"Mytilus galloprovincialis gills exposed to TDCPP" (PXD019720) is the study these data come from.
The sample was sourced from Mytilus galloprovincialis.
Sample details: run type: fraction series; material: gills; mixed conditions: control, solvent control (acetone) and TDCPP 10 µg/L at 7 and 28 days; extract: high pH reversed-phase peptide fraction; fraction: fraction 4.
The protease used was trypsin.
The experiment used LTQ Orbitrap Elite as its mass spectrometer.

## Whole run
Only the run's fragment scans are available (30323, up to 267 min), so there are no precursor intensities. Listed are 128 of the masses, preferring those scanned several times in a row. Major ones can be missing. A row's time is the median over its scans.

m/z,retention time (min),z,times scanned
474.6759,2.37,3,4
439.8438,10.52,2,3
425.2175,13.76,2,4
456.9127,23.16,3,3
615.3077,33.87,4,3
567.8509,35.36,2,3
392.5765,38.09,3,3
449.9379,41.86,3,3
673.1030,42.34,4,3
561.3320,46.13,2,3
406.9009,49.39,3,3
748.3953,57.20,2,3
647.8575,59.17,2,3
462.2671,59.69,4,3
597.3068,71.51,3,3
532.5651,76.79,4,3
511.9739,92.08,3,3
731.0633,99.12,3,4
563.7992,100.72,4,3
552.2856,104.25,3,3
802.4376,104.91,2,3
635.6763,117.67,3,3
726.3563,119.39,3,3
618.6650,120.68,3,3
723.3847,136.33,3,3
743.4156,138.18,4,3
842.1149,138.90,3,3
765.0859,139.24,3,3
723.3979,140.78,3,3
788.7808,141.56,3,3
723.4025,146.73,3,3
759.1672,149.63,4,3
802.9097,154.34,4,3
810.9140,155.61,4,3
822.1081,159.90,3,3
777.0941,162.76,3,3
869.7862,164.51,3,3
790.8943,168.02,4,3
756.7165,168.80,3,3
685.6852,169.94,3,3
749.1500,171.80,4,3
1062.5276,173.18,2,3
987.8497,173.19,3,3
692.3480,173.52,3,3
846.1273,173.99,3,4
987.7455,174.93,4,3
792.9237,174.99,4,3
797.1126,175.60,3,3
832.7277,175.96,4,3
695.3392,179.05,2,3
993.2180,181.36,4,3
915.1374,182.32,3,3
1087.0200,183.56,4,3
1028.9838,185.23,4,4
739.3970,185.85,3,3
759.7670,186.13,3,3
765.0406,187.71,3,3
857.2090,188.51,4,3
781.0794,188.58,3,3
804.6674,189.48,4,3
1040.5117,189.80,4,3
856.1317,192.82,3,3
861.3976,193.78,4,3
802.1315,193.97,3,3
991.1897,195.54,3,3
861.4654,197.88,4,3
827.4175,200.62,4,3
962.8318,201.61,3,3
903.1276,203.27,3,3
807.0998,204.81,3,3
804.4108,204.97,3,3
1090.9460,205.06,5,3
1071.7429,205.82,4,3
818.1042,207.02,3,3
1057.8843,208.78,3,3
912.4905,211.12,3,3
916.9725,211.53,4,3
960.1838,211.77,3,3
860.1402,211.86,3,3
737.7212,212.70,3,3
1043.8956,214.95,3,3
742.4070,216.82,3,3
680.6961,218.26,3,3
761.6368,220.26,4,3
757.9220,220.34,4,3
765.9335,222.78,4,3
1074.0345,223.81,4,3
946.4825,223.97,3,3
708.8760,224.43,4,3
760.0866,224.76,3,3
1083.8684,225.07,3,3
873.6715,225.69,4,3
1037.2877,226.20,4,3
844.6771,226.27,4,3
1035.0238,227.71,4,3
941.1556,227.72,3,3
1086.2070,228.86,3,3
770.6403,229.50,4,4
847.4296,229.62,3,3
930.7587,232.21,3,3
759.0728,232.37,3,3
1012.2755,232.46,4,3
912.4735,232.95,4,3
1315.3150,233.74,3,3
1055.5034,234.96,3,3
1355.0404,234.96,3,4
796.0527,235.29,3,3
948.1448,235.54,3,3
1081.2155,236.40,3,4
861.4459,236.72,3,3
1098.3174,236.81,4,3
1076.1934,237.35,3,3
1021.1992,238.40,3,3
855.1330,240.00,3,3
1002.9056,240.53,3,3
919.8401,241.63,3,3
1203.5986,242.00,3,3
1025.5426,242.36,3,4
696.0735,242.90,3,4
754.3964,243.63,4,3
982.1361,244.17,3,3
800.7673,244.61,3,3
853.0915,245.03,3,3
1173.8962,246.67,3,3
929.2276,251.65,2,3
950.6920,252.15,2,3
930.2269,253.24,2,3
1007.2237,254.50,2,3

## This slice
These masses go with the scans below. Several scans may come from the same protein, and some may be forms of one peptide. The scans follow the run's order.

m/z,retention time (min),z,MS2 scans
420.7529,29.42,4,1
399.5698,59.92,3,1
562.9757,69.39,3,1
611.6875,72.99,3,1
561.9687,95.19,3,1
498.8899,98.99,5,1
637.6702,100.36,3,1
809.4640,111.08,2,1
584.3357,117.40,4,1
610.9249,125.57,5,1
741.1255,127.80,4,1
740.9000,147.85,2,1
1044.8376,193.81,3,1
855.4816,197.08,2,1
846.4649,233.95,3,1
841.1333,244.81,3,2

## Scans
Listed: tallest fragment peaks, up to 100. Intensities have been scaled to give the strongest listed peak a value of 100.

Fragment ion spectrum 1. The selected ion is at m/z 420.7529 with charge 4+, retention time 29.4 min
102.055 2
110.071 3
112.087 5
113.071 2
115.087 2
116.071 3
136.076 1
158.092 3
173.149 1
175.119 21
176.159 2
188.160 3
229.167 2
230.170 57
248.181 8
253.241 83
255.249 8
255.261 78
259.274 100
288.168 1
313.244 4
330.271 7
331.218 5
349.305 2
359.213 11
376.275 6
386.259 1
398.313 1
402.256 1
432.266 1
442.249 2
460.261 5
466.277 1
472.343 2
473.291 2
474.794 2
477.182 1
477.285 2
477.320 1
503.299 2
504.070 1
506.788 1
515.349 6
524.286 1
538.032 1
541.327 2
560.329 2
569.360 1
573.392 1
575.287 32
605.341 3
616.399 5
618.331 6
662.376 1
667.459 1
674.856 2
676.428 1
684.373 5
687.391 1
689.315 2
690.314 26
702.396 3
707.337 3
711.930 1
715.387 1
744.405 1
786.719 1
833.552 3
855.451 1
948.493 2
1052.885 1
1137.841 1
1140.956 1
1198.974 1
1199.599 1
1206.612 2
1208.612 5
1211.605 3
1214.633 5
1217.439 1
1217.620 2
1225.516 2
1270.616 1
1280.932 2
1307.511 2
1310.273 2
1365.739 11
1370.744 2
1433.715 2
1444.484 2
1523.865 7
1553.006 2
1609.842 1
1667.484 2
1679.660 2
ID: [TMT6plex]-ETDDK[TMT6plex]TK[TMT6plex]R
Est. probability: 95%
Fragment ions: 102.055 -> imm(E), 112.087 -> imm(R-NH3), 158.092 -> y1-NH3, 175.119 -> y1, 230.170 -> tag ion, 331.218 -> a1, 359.213 -> b1, 432.266 -> a2, 442.249 -> b2-H2O, 460.261 -> b2, 515.349 -> y2-NH3, 524.286 -> b5(2+), 575.287 -> b3, 616.399 -> y3-NH3, 690.314 -> b4

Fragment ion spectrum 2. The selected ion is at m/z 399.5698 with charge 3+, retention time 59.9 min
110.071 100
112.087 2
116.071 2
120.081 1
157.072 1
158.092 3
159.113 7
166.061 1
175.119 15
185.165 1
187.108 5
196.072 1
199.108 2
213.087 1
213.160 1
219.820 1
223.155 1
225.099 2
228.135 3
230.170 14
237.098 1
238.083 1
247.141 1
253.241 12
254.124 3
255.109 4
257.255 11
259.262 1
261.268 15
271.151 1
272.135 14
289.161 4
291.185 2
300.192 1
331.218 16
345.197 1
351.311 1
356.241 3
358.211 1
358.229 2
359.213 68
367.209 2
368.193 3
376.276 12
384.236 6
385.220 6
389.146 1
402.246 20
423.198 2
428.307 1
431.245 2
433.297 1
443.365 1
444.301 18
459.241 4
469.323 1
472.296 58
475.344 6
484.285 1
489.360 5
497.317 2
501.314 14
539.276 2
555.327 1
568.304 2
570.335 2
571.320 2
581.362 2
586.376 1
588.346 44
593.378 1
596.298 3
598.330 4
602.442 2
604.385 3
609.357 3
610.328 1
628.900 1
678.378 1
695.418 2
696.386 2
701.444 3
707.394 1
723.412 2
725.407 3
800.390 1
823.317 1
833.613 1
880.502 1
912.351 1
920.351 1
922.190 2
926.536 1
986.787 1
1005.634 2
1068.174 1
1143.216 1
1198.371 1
ID: [TMT6plex]-ELHSVLNR
Est. probability: 99%
Fragment ions: 110.071 -> imm(H), 112.087 -> imm(R-NH3), 158.092 -> y1-NH3, 159.113 -> int. SV-CO, 175.119 -> y1, 185.165 -> int. VL-CO, 187.108 -> int. SV, 213.160 -> int. VL, 225.099 -> int. HS, 228.135 -> int. LN, 230.170 -> tag ion, 271.151 -> y2-H2O, 272.135 -> y2-NH3, 289.161 -> y2, 300.192 -> int. SVL, 331.218 -> a1, 359.213 -> b1, 384.236 -> y3-H2O, 385.220 -> y3-NH3, 402.246 -> y3, 444.301 -> a2, 472.296 -> b2, 484.285 -> y4-NH3, 501.314 -> y4, 570.335 -> y5-H2O, 571.320 -> y5-NH3, 581.362 -> a3, 588.346 -> y5, 609.357 -> b3, 678.378 -> b4-H2O, 696.386 -> b4, 707.394 -> y6-H2O, 725.407 -> y6

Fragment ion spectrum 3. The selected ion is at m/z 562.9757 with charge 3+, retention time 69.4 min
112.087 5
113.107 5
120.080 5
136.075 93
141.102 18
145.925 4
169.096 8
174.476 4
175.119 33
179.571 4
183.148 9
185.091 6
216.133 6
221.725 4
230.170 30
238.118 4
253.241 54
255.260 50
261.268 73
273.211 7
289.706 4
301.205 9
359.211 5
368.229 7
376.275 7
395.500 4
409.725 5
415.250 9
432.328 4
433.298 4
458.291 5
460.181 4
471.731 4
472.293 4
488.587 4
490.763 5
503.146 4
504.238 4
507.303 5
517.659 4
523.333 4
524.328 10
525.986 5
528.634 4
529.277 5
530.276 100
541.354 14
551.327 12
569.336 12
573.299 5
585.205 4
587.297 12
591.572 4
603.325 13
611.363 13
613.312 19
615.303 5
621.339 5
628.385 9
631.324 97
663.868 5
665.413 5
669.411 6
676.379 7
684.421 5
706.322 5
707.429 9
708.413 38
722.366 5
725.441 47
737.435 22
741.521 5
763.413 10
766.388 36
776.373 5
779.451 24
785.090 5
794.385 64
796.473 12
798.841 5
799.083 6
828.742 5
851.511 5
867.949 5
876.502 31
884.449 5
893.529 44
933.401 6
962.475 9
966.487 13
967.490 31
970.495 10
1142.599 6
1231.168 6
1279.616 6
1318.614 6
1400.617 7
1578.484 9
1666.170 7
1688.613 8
ID: [TMT6plex]-ANDTYPAPSPLRR
Est. probability: 99%
Fragment ions: 112.087 -> imm(R-NH3), 136.075 -> imm(Y), 141.102 -> int. PA-CO, 169.096 -> int. PA, 175.119 -> y1, 185.091 -> int. PS, 230.170 -> tag ion, 273.211 -> a1, 301.205 -> b1, 415.250 -> b2, 524.328 -> y4-NH3, 530.276 -> b3, 541.354 -> y4, 551.327 -> int. PSPLR, 603.325 -> a4, 611.363 -> y5-NH3, 613.312 -> b4-H2O, 628.385 -> y5, 631.324 -> b4, 707.429 -> y6-H2O, 708.413 -> y6-NH3, 725.441 -> y6, 766.388 -> a5, 776.373 -> b5-H2O, 779.451 -> y7-NH3, 794.385 -> b5, 796.473 -> y7, 876.502 -> y8-NH3, 893.529 -> y8, 962.475 -> b7

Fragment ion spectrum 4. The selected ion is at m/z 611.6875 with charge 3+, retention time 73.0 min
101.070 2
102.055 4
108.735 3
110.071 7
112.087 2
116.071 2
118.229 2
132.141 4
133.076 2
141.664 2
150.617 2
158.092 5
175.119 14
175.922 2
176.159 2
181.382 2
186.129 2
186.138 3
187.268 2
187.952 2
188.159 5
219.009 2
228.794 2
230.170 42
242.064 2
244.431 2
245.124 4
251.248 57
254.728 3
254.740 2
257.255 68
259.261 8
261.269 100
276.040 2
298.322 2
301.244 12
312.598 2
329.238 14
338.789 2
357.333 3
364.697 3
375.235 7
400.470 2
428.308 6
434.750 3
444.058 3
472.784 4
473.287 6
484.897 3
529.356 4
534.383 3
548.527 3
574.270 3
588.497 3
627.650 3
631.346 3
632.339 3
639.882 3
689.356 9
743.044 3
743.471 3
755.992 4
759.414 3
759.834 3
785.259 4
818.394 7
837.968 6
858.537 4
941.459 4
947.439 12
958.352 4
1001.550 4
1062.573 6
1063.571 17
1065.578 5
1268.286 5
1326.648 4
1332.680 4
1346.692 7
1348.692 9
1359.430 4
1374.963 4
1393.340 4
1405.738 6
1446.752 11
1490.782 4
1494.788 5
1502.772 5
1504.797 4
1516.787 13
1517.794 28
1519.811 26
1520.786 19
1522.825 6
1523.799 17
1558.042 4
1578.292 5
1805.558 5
ID: [TMT6plex]-VVTK[TMT6plex]EEGQELSR
Est. probability: 90%
Fragment ions: 101.070 -> imm(Q), 102.055 -> imm(E), 112.087 -> imm(R-NH3), 158.092 -> y1-NH3, 175.119 -> y1, 230.170 -> tag ion, 245.124 -> y2-NH3, 301.244 -> a1, 329.238 -> b1, 375.235 -> y3, 428.308 -> b2, 529.356 -> b3, 632.339 -> y5, 689.356 -> y6, 818.394 -> y7, 947.439 -> y8, 1405.738 -> y10, 1504.797 -> y11

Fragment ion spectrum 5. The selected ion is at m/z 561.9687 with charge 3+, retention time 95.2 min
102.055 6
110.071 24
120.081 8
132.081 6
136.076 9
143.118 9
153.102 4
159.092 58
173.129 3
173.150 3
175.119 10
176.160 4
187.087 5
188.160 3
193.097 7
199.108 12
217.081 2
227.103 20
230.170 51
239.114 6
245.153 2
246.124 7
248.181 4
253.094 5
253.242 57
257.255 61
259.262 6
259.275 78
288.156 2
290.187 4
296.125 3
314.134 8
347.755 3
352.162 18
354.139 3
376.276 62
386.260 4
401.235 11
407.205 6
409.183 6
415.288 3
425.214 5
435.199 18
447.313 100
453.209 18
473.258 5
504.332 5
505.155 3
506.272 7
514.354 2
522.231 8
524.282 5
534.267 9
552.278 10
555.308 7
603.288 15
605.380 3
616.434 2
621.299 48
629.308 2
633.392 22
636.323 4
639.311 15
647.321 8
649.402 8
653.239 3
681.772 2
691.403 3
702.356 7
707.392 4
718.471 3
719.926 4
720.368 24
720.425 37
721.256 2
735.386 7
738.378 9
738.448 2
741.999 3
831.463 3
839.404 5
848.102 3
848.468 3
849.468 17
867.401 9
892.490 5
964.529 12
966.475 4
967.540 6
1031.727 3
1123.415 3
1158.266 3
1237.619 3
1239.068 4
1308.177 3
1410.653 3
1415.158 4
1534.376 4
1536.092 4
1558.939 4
ID: VDHTVSVPESWAK[TMT6plex]
Est. probability: 99%
Fragment ions: 102.055 -> imm(E), 110.071 -> imm(H), 159.092 -> imm(W), 199.108 -> int. PE-CO, 217.081 -> int. ES, 227.103 -> int. PE, 230.170 -> tag ion, 239.114 -> int. HT, 253.094 -> int. DH, 288.156 -> int. TVS, 296.125 -> int. PES-H2O, 314.134 -> int. PES, 352.162 -> b3, 354.139 -> int. DHT, 376.276 -> y1, 425.214 -> a4, 435.199 -> b4-H2O, 447.313 -> y2, 453.209 -> b4, 524.282 -> a5, 534.267 -> b5-H2O, 552.278 -> b5, 621.299 -> b6-H2O, 633.392 -> y3, 639.311 -> b6, 720.368 -> b7-H2O, 720.425 -> y4, 738.378 -> b7, 831.463 -> y5-H2O, 849.468 -> y5

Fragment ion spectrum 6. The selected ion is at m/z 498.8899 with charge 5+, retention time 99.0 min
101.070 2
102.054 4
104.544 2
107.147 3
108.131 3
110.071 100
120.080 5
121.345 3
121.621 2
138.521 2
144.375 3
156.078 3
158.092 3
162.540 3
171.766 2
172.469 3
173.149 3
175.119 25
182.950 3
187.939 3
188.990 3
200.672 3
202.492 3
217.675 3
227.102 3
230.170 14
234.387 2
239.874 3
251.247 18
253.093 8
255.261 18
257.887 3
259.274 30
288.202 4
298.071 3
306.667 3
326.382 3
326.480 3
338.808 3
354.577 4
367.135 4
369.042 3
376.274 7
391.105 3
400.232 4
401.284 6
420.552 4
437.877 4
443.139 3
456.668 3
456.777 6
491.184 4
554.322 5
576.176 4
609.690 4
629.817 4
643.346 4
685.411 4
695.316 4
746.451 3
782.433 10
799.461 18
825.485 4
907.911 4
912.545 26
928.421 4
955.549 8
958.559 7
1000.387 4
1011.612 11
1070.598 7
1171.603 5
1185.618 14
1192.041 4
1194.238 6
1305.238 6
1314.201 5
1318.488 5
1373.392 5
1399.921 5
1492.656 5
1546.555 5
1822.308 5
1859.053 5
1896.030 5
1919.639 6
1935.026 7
ID: [TMT6plex]-RQGIDLVHDNPEK[TMT6plex]ELIR
Est. probability: 90%
Fragment ions: 101.070 -> imm(Q), 102.054 -> imm(E), 110.071 -> imm(H), 158.092 -> y1-NH3, 175.119 -> y1, 230.170 -> tag ion, 288.202 -> y2, 367.135 -> int. HDN, 400.232 -> b5(2+), 401.284 -> y3, 456.777 -> b6(2+), 554.322 -> b3-NH3, 782.433 -> b5-NH3, 799.461 -> b5, 912.545 -> b6, 1011.612 -> b7

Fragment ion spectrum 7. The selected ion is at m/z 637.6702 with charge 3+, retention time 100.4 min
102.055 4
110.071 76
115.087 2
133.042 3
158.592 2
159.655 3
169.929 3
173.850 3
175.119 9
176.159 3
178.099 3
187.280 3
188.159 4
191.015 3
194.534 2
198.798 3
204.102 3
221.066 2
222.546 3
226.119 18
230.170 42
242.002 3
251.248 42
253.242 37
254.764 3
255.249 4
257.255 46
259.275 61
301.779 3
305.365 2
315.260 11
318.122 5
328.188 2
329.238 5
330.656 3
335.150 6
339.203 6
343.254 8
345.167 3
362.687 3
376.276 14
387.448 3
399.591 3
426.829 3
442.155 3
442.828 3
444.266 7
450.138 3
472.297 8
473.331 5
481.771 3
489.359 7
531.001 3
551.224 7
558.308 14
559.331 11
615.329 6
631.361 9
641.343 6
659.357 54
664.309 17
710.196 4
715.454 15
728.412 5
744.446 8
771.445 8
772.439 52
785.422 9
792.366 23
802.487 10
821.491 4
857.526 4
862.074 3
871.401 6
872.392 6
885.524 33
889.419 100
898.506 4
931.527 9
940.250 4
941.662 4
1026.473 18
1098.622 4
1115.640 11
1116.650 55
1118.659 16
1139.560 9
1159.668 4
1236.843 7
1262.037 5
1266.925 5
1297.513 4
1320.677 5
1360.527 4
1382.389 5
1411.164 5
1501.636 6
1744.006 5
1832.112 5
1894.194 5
ID: [TMT6plex]-VDNTILHPQISEC[Carbamidomethyl]R
Est. probability: 99%
Fragment ions: 102.055 -> imm(E), 110.071 -> imm(H), 133.042 -> imm(C(cam)), 175.119 -> y1, 226.119 -> int. PQ, 230.170 -> tag ion, 318.122 -> y2-NH3, 329.238 -> b1, 335.150 -> y2, 339.203 -> int. PQI, 444.266 -> b2, 551.224 -> y4, 558.308 -> b3, 631.361 -> a4, 641.343 -> b4-H2O, 659.357 -> b4, 664.309 -> y5, 744.446 -> a5, 772.439 -> b5, 792.366 -> y6, 857.526 -> a6, 871.401 -> y7-H2O, 872.392 -> y7-NH3, 885.524 -> b6, 889.419 -> y7, 1026.473 -> y8, 1139.560 -> y9

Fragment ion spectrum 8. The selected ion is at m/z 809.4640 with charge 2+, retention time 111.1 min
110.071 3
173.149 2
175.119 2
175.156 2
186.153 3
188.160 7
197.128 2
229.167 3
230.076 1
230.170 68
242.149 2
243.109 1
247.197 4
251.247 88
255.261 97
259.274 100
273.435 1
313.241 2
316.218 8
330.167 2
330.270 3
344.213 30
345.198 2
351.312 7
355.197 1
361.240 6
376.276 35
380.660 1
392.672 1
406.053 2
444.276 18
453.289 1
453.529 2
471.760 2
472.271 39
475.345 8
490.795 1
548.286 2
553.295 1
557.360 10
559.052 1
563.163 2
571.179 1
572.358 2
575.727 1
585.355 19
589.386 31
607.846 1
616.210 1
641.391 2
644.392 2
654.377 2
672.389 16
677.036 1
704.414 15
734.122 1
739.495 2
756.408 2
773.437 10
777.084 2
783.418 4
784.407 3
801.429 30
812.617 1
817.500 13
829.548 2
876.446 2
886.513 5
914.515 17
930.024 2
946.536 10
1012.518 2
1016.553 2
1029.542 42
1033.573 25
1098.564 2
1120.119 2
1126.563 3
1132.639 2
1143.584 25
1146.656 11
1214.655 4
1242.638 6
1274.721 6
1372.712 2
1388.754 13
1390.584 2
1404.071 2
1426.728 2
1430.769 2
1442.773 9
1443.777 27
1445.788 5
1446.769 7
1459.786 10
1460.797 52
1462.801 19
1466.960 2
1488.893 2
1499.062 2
ID: [TMT6plex]-NQLSELDNVK[TMT6plex]
Est. probability: 99%
Fragment ions: 230.076 -> int. DN, 230.170 -> tag ion, 242.149 -> int. QL, 316.218 -> a1, 330.167 -> int. LSE, 344.213 -> b1, 376.276 -> y1, 444.276 -> a2, 472.271 -> b2, 475.345 -> y2, 557.360 -> a3, 572.358 -> y3-NH3, 585.355 -> b3, 589.386 -> y3, 644.392 -> a4, 654.377 -> b4-H2O, 672.389 -> b4, 704.414 -> y4, 773.437 -> a5, 783.418 -> b5-H2O, 784.407 -> b5-NH3, 801.429 -> b5, 817.500 -> y5, 886.513 -> a6, 914.515 -> b6, 946.536 -> y6, 1012.518 -> b7-NH3, 1016.553 -> y7-NH3, 1029.542 -> b7, 1033.573 -> y7, 1126.563 -> b8-NH3, 1143.584 -> b8, 1146.656 -> y8, 1274.721 -> y9

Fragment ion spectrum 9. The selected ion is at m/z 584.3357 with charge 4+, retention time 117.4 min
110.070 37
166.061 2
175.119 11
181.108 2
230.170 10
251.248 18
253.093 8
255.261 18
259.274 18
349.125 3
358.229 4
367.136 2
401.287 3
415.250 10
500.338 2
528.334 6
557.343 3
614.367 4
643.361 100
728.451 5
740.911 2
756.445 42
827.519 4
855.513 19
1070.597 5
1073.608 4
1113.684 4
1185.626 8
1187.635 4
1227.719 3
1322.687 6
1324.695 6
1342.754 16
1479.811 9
Against scan 6, the neutral mass is about 156.10 Da lighter. The peaks in common include scan 6's y1 and y3. Shifted by that mass: scan 6's b5 to 643.361 (b4 here), b6 to 756.445 (b5 here), b7 to 855.513 (b6 here).
ID: [TMT6plex]-QGIDLVHDNPEK[TMT6plex]ELIR
Est. probability: 99%
Fragment ions: 110.070 -> imm(H), 175.119 -> y1, 230.170 -> tag ion, 253.093 -> int. HD, 358.229 -> b1, 367.136 -> int. HDN, 401.287 -> y3, 415.250 -> b2, 500.338 -> a3, 528.334 -> b3, 557.343 -> y7(2+), 614.367 -> y8(2+), 643.361 -> b4, 728.451 -> a5, 756.445 -> b5, 827.519 -> a6, 855.513 -> b6, 1113.684 -> y7, 1227.719 -> y8, 1342.754 -> y9, 1479.811 -> y10

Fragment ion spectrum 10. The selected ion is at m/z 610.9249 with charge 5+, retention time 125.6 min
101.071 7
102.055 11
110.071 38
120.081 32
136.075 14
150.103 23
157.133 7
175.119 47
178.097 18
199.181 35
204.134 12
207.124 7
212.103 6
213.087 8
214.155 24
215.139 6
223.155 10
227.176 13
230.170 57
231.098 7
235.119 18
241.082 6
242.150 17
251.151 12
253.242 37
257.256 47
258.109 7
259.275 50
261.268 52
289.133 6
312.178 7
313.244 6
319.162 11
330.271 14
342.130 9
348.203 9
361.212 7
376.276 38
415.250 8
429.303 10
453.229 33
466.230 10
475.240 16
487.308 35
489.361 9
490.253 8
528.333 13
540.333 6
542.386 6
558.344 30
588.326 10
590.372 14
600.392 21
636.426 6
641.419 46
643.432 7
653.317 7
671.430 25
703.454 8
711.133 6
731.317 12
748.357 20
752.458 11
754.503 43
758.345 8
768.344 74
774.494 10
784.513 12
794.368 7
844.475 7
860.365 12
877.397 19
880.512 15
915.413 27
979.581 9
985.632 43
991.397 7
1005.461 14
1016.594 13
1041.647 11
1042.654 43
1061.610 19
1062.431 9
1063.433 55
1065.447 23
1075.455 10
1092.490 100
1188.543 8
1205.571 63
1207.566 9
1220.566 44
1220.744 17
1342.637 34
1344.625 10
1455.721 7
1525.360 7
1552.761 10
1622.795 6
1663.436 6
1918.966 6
ID: ILEK[TMT6plex]ALQETENPLHISQEC[Carbamidomethyl]LYHR
Est. probability: 99%
Fragment ions: 101.071 -> imm(Q), 102.055 -> imm(E), 110.071 -> imm(H), 136.075 -> imm(Y), 175.119 -> y1, 199.181 -> a2, 227.176 -> b2, 230.170 -> tag ion, 312.178 -> y2, 348.203 -> int. PLH, 475.240 -> y3, 540.333 -> int. EK[TMT6plex]A-H2O, 542.386 -> int. K[TMT6plex]AL, 558.344 -> int. EK[TMT6plex]A, 588.326 -> y4, 600.392 -> int. LEK[TMT6plex], 671.430 -> int. LEK[TMT6plex]A, 748.357 -> y5, 784.513 -> b5, 860.365 -> y6-NH3, 877.397 -> y6, 1005.461 -> y7, 1075.455 -> y8-NH3, 1092.490 -> y8, 1188.543 -> y9-NH3, 1205.571 -> y9, 1342.637 -> y10, 1455.721 -> y11, 1552.761 -> y12

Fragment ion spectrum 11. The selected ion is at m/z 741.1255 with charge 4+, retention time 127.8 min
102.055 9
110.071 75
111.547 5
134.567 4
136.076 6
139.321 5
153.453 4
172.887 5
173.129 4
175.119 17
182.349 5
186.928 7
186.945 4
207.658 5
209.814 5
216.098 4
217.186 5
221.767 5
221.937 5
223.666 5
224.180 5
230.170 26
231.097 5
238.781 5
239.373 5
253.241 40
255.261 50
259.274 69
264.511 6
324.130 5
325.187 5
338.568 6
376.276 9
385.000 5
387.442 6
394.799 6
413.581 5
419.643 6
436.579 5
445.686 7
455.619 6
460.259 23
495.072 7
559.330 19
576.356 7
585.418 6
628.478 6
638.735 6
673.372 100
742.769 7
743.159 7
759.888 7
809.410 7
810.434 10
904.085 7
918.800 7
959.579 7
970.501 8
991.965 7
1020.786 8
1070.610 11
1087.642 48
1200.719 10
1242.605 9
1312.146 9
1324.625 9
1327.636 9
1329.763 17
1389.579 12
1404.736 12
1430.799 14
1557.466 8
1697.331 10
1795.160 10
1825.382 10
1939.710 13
ID: [TMT6plex]-TEVNHETDNMMTEIGALNEAK[TMT6plex]R
Est. probability: 90%
Fragment ions: 102.055 -> imm(E), 110.071 -> imm(H), 175.119 -> y1, 230.170 -> tag ion, 460.259 -> b2, 559.330 -> b3, 673.372 -> b4, 810.434 -> b5, 959.579 -> y6, 1070.610 -> y8-NH3, 1087.642 -> y8, 1200.719 -> y9, 1242.605 -> y20-H2O(2+), 1329.763 -> y10, 1430.799 -> y11

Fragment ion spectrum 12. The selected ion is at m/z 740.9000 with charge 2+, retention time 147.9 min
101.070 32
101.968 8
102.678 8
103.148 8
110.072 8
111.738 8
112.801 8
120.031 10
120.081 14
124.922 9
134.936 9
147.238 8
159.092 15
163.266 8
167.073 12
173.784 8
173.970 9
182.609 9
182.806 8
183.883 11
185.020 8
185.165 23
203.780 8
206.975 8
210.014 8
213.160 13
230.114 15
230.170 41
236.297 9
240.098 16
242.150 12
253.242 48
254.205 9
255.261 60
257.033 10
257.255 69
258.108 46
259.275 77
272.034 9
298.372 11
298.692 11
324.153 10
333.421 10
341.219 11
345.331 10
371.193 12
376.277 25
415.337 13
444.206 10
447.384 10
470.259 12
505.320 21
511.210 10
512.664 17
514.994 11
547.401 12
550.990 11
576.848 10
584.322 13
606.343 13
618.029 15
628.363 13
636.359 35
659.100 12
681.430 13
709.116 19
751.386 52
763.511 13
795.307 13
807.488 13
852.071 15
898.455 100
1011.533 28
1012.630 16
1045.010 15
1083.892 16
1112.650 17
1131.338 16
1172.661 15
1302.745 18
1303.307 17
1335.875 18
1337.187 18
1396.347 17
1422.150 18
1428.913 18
ID: VLQEIFDMEK[TMT6plex]
Est. probability: 99%
Fragment ions: 101.070 -> imm(Q), 120.081 -> imm(F), 185.165 -> a2, 213.160 -> b2, 230.170 -> tag ion, 341.219 -> b3, 371.193 -> int. LQE, 376.277 -> y1, 470.259 -> b4, 505.320 -> y2, 636.359 -> y3, 751.386 -> y4, 898.455 -> y5, 1011.533 -> y6

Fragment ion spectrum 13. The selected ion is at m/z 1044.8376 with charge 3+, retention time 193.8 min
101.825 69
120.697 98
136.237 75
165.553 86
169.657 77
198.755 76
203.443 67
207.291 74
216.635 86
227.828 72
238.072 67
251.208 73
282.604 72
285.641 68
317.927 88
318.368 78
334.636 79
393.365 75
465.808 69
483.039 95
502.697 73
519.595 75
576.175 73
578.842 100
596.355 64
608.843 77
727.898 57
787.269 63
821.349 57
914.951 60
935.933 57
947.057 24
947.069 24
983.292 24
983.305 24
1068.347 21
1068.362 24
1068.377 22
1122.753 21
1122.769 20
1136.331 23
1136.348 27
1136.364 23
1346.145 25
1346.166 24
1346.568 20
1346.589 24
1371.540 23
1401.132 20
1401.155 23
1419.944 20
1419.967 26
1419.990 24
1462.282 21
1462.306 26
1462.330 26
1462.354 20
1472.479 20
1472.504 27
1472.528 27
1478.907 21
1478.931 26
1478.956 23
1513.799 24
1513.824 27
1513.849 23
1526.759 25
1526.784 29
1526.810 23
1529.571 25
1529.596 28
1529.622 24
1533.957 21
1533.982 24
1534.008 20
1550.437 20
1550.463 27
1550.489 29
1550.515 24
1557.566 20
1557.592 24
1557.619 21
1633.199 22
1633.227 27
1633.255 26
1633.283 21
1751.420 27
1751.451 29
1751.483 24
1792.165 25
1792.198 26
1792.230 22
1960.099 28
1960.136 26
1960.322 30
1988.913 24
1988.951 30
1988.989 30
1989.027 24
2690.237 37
ID: no confident match

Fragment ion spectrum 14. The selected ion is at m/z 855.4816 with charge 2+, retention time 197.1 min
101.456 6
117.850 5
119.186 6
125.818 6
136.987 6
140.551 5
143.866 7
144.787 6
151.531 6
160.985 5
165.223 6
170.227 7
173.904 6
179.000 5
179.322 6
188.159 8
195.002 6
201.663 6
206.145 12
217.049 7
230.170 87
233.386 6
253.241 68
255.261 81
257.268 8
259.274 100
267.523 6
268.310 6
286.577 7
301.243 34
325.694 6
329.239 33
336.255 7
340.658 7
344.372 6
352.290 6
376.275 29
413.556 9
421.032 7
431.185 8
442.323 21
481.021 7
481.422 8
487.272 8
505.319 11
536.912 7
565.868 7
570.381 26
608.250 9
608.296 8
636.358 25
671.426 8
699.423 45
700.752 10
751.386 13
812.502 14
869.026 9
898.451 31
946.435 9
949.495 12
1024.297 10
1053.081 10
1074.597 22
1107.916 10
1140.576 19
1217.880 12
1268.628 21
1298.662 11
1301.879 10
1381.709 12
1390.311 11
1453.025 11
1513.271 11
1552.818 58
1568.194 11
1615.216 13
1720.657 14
Against scan 12, the neutral mass is about 229.16 Da heavier. Recurring here: scan 12's y1, y2, y3, y4 and y5. Shifted by that mass: that scan's b2 to 442.323, b3 to 570.381, b4 to 699.423.
ID: [TMT6plex]-VLQEIFDMEK[TMT6plex]
Est. probability: 99%
Fragment ions: 230.170 -> tag ion, 301.243 -> a1, 329.239 -> b1, 376.275 -> y1, 442.323 -> b2, 505.319 -> y2, 570.381 -> b3, 636.358 -> y3, 671.426 -> a4, 699.423 -> b4, 751.386 -> y4, 812.502 -> b5, 898.451 -> y5, 1074.597 -> b7, 1140.576 -> y7, 1268.628 -> y8, 1381.709 -> y9

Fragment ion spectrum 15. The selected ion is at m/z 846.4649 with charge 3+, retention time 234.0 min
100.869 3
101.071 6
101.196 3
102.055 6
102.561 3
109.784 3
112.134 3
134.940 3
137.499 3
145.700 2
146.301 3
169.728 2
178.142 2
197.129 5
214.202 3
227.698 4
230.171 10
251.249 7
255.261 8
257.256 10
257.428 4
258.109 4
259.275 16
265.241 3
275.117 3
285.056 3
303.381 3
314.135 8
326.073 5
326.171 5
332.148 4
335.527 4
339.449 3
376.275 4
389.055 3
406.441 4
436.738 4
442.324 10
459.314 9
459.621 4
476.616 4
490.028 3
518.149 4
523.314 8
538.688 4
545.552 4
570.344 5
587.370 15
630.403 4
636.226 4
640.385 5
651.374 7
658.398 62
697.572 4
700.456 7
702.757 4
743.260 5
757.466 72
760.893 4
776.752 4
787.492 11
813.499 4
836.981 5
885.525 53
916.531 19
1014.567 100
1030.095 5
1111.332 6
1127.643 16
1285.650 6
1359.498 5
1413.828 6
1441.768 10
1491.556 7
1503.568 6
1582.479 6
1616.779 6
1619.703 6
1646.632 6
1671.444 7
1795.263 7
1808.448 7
ID: [TMT6plex]-LVSEVQEITETVESLQM[Oxidation]K[TMT6plex]
Est. probability: 99%
Fragment ions: 101.071 -> imm(Q), 102.055 -> imm(E), 230.171 -> tag ion, 258.109 -> int. QE, 314.135 -> int. TET-H2O, 332.148 -> int. TET, 376.275 -> y1, 442.324 -> b2, 459.314 -> y2-CH4SO, 523.314 -> y2, 587.370 -> y3-CH4SO, 630.403 -> a4, 640.385 -> b4-H2O, 651.374 -> y3, 658.398 -> b4, 700.456 -> y4-CH4SO, 757.466 -> b5, 787.492 -> y5-CH4SO, 885.525 -> b6, 916.531 -> y6-CH4SO, 1014.567 -> b7, 1127.643 -> b8, 1441.768 -> b11-NH3

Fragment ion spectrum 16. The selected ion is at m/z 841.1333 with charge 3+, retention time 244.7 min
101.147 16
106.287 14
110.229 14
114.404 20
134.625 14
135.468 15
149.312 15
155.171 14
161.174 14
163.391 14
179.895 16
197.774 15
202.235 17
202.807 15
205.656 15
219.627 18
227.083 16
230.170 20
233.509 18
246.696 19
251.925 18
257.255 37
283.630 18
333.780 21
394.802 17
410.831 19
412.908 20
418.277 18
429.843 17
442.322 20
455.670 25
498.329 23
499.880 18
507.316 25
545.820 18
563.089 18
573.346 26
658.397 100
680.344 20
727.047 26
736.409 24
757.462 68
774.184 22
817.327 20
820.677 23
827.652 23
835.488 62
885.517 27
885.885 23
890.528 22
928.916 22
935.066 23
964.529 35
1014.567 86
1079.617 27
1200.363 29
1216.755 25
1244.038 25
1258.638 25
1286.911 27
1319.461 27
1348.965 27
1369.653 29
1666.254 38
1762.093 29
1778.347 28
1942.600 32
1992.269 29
Against scan 15, the neutral mass is about 15.99 Da lighter. Recurring here: that scan's b2, b4, b5, b6 and b7. Shifted by that mass: scan 15's y2 to 507.316.
ID: [TMT6plex]-LVSEVQEITETVESLQMK[TMT6plex]
Est. probability: 90%
Fragment ions: 230.170 -> tag ion, 442.322 -> b2, 507.316 -> y2, 658.397 -> b4, 727.047 -> y17(3+), 757.462 -> b5, 835.488 -> y5, 885.517 -> b6, 964.529 -> y6, 1014.567 -> b7

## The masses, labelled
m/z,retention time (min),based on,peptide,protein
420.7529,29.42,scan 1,[TMT6plex]-ETDDK[TMT6plex]TK[TMT6plex]R,Tektin (A0A8B6GHQ1)
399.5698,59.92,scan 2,[TMT6plex]-ELHSVLNR,Shootin-1 (A0A8B6HQX5)
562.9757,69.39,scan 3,[TMT6plex]-ANDTYPAPSPLRR,Tektin (A0A8B6GHQ1)
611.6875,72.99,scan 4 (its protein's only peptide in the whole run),[TMT6plex]-VVTK[TMT6plex]EEGQELSR,Ras-related protein R-Ras2 (A0A8B6G4F1) (rests on one peptide)
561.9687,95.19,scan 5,VDHTVSVPESWAK[TMT6plex],Tektin (A0A8B6GHQ1)
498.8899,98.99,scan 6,[TMT6plex]-RQGIDLVHDNPEK[TMT6plex]ELIR,Tektin (A0A8B6GHQ1)
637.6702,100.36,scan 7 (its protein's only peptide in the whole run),[TMT6plex]-VDNTILHPQISEC[Carbamidomethyl]R,Xaa-Pro dipeptidase (A0A8B6H1I8) (rests on one peptide)
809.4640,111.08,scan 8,[TMT6plex]-NQLSELDNVK[TMT6plex],Tektin (A0A8B6GHQ1)
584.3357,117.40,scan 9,[TMT6plex]-QGIDLVHDNPEK[TMT6plex]ELIR,Tektin (A0A8B6GHQ1)
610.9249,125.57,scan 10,ILEK[TMT6plex]ALQETENPLHISQEC[Carbamidomethyl]LYHR,Tektin (A0A8B6GHQ1)
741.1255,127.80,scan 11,[TMT6plex]-TEVNHETDNMMTEIGALNEAK[TMT6plex]R,Tektin (A0A8B6GHQ1)
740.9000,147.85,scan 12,VLQEIFDMEK[TMT6plex],Tektin (A0A8B6GHQ1)
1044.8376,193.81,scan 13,not assigned,-
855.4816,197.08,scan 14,[TMT6plex]-VLQEIFDMEK[TMT6plex],Tektin (A0A8B6GHQ1)
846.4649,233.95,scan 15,[TMT6plex]-LVSEVQEITETVESLQM[Oxidation]K[TMT6plex],Tektin (A0A8B6GHQ1)
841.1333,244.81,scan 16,[TMT6plex]-LVSEVQEITETVESLQMK[TMT6plex],Tektin (A0A8B6GHQ1)

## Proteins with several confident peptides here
- Scans 1, 3, 5, 6, 8, 9, 10, 11, 12, 14, 15 and 16: 10 peptides of Tektin (MGAL_10B026084, A0A8B6GHQ1). These scans cover residues 73-85, 121-130, 182-189, 210-254, 257-273, 342-354, 420-429 and 472-489 of its 541 residues.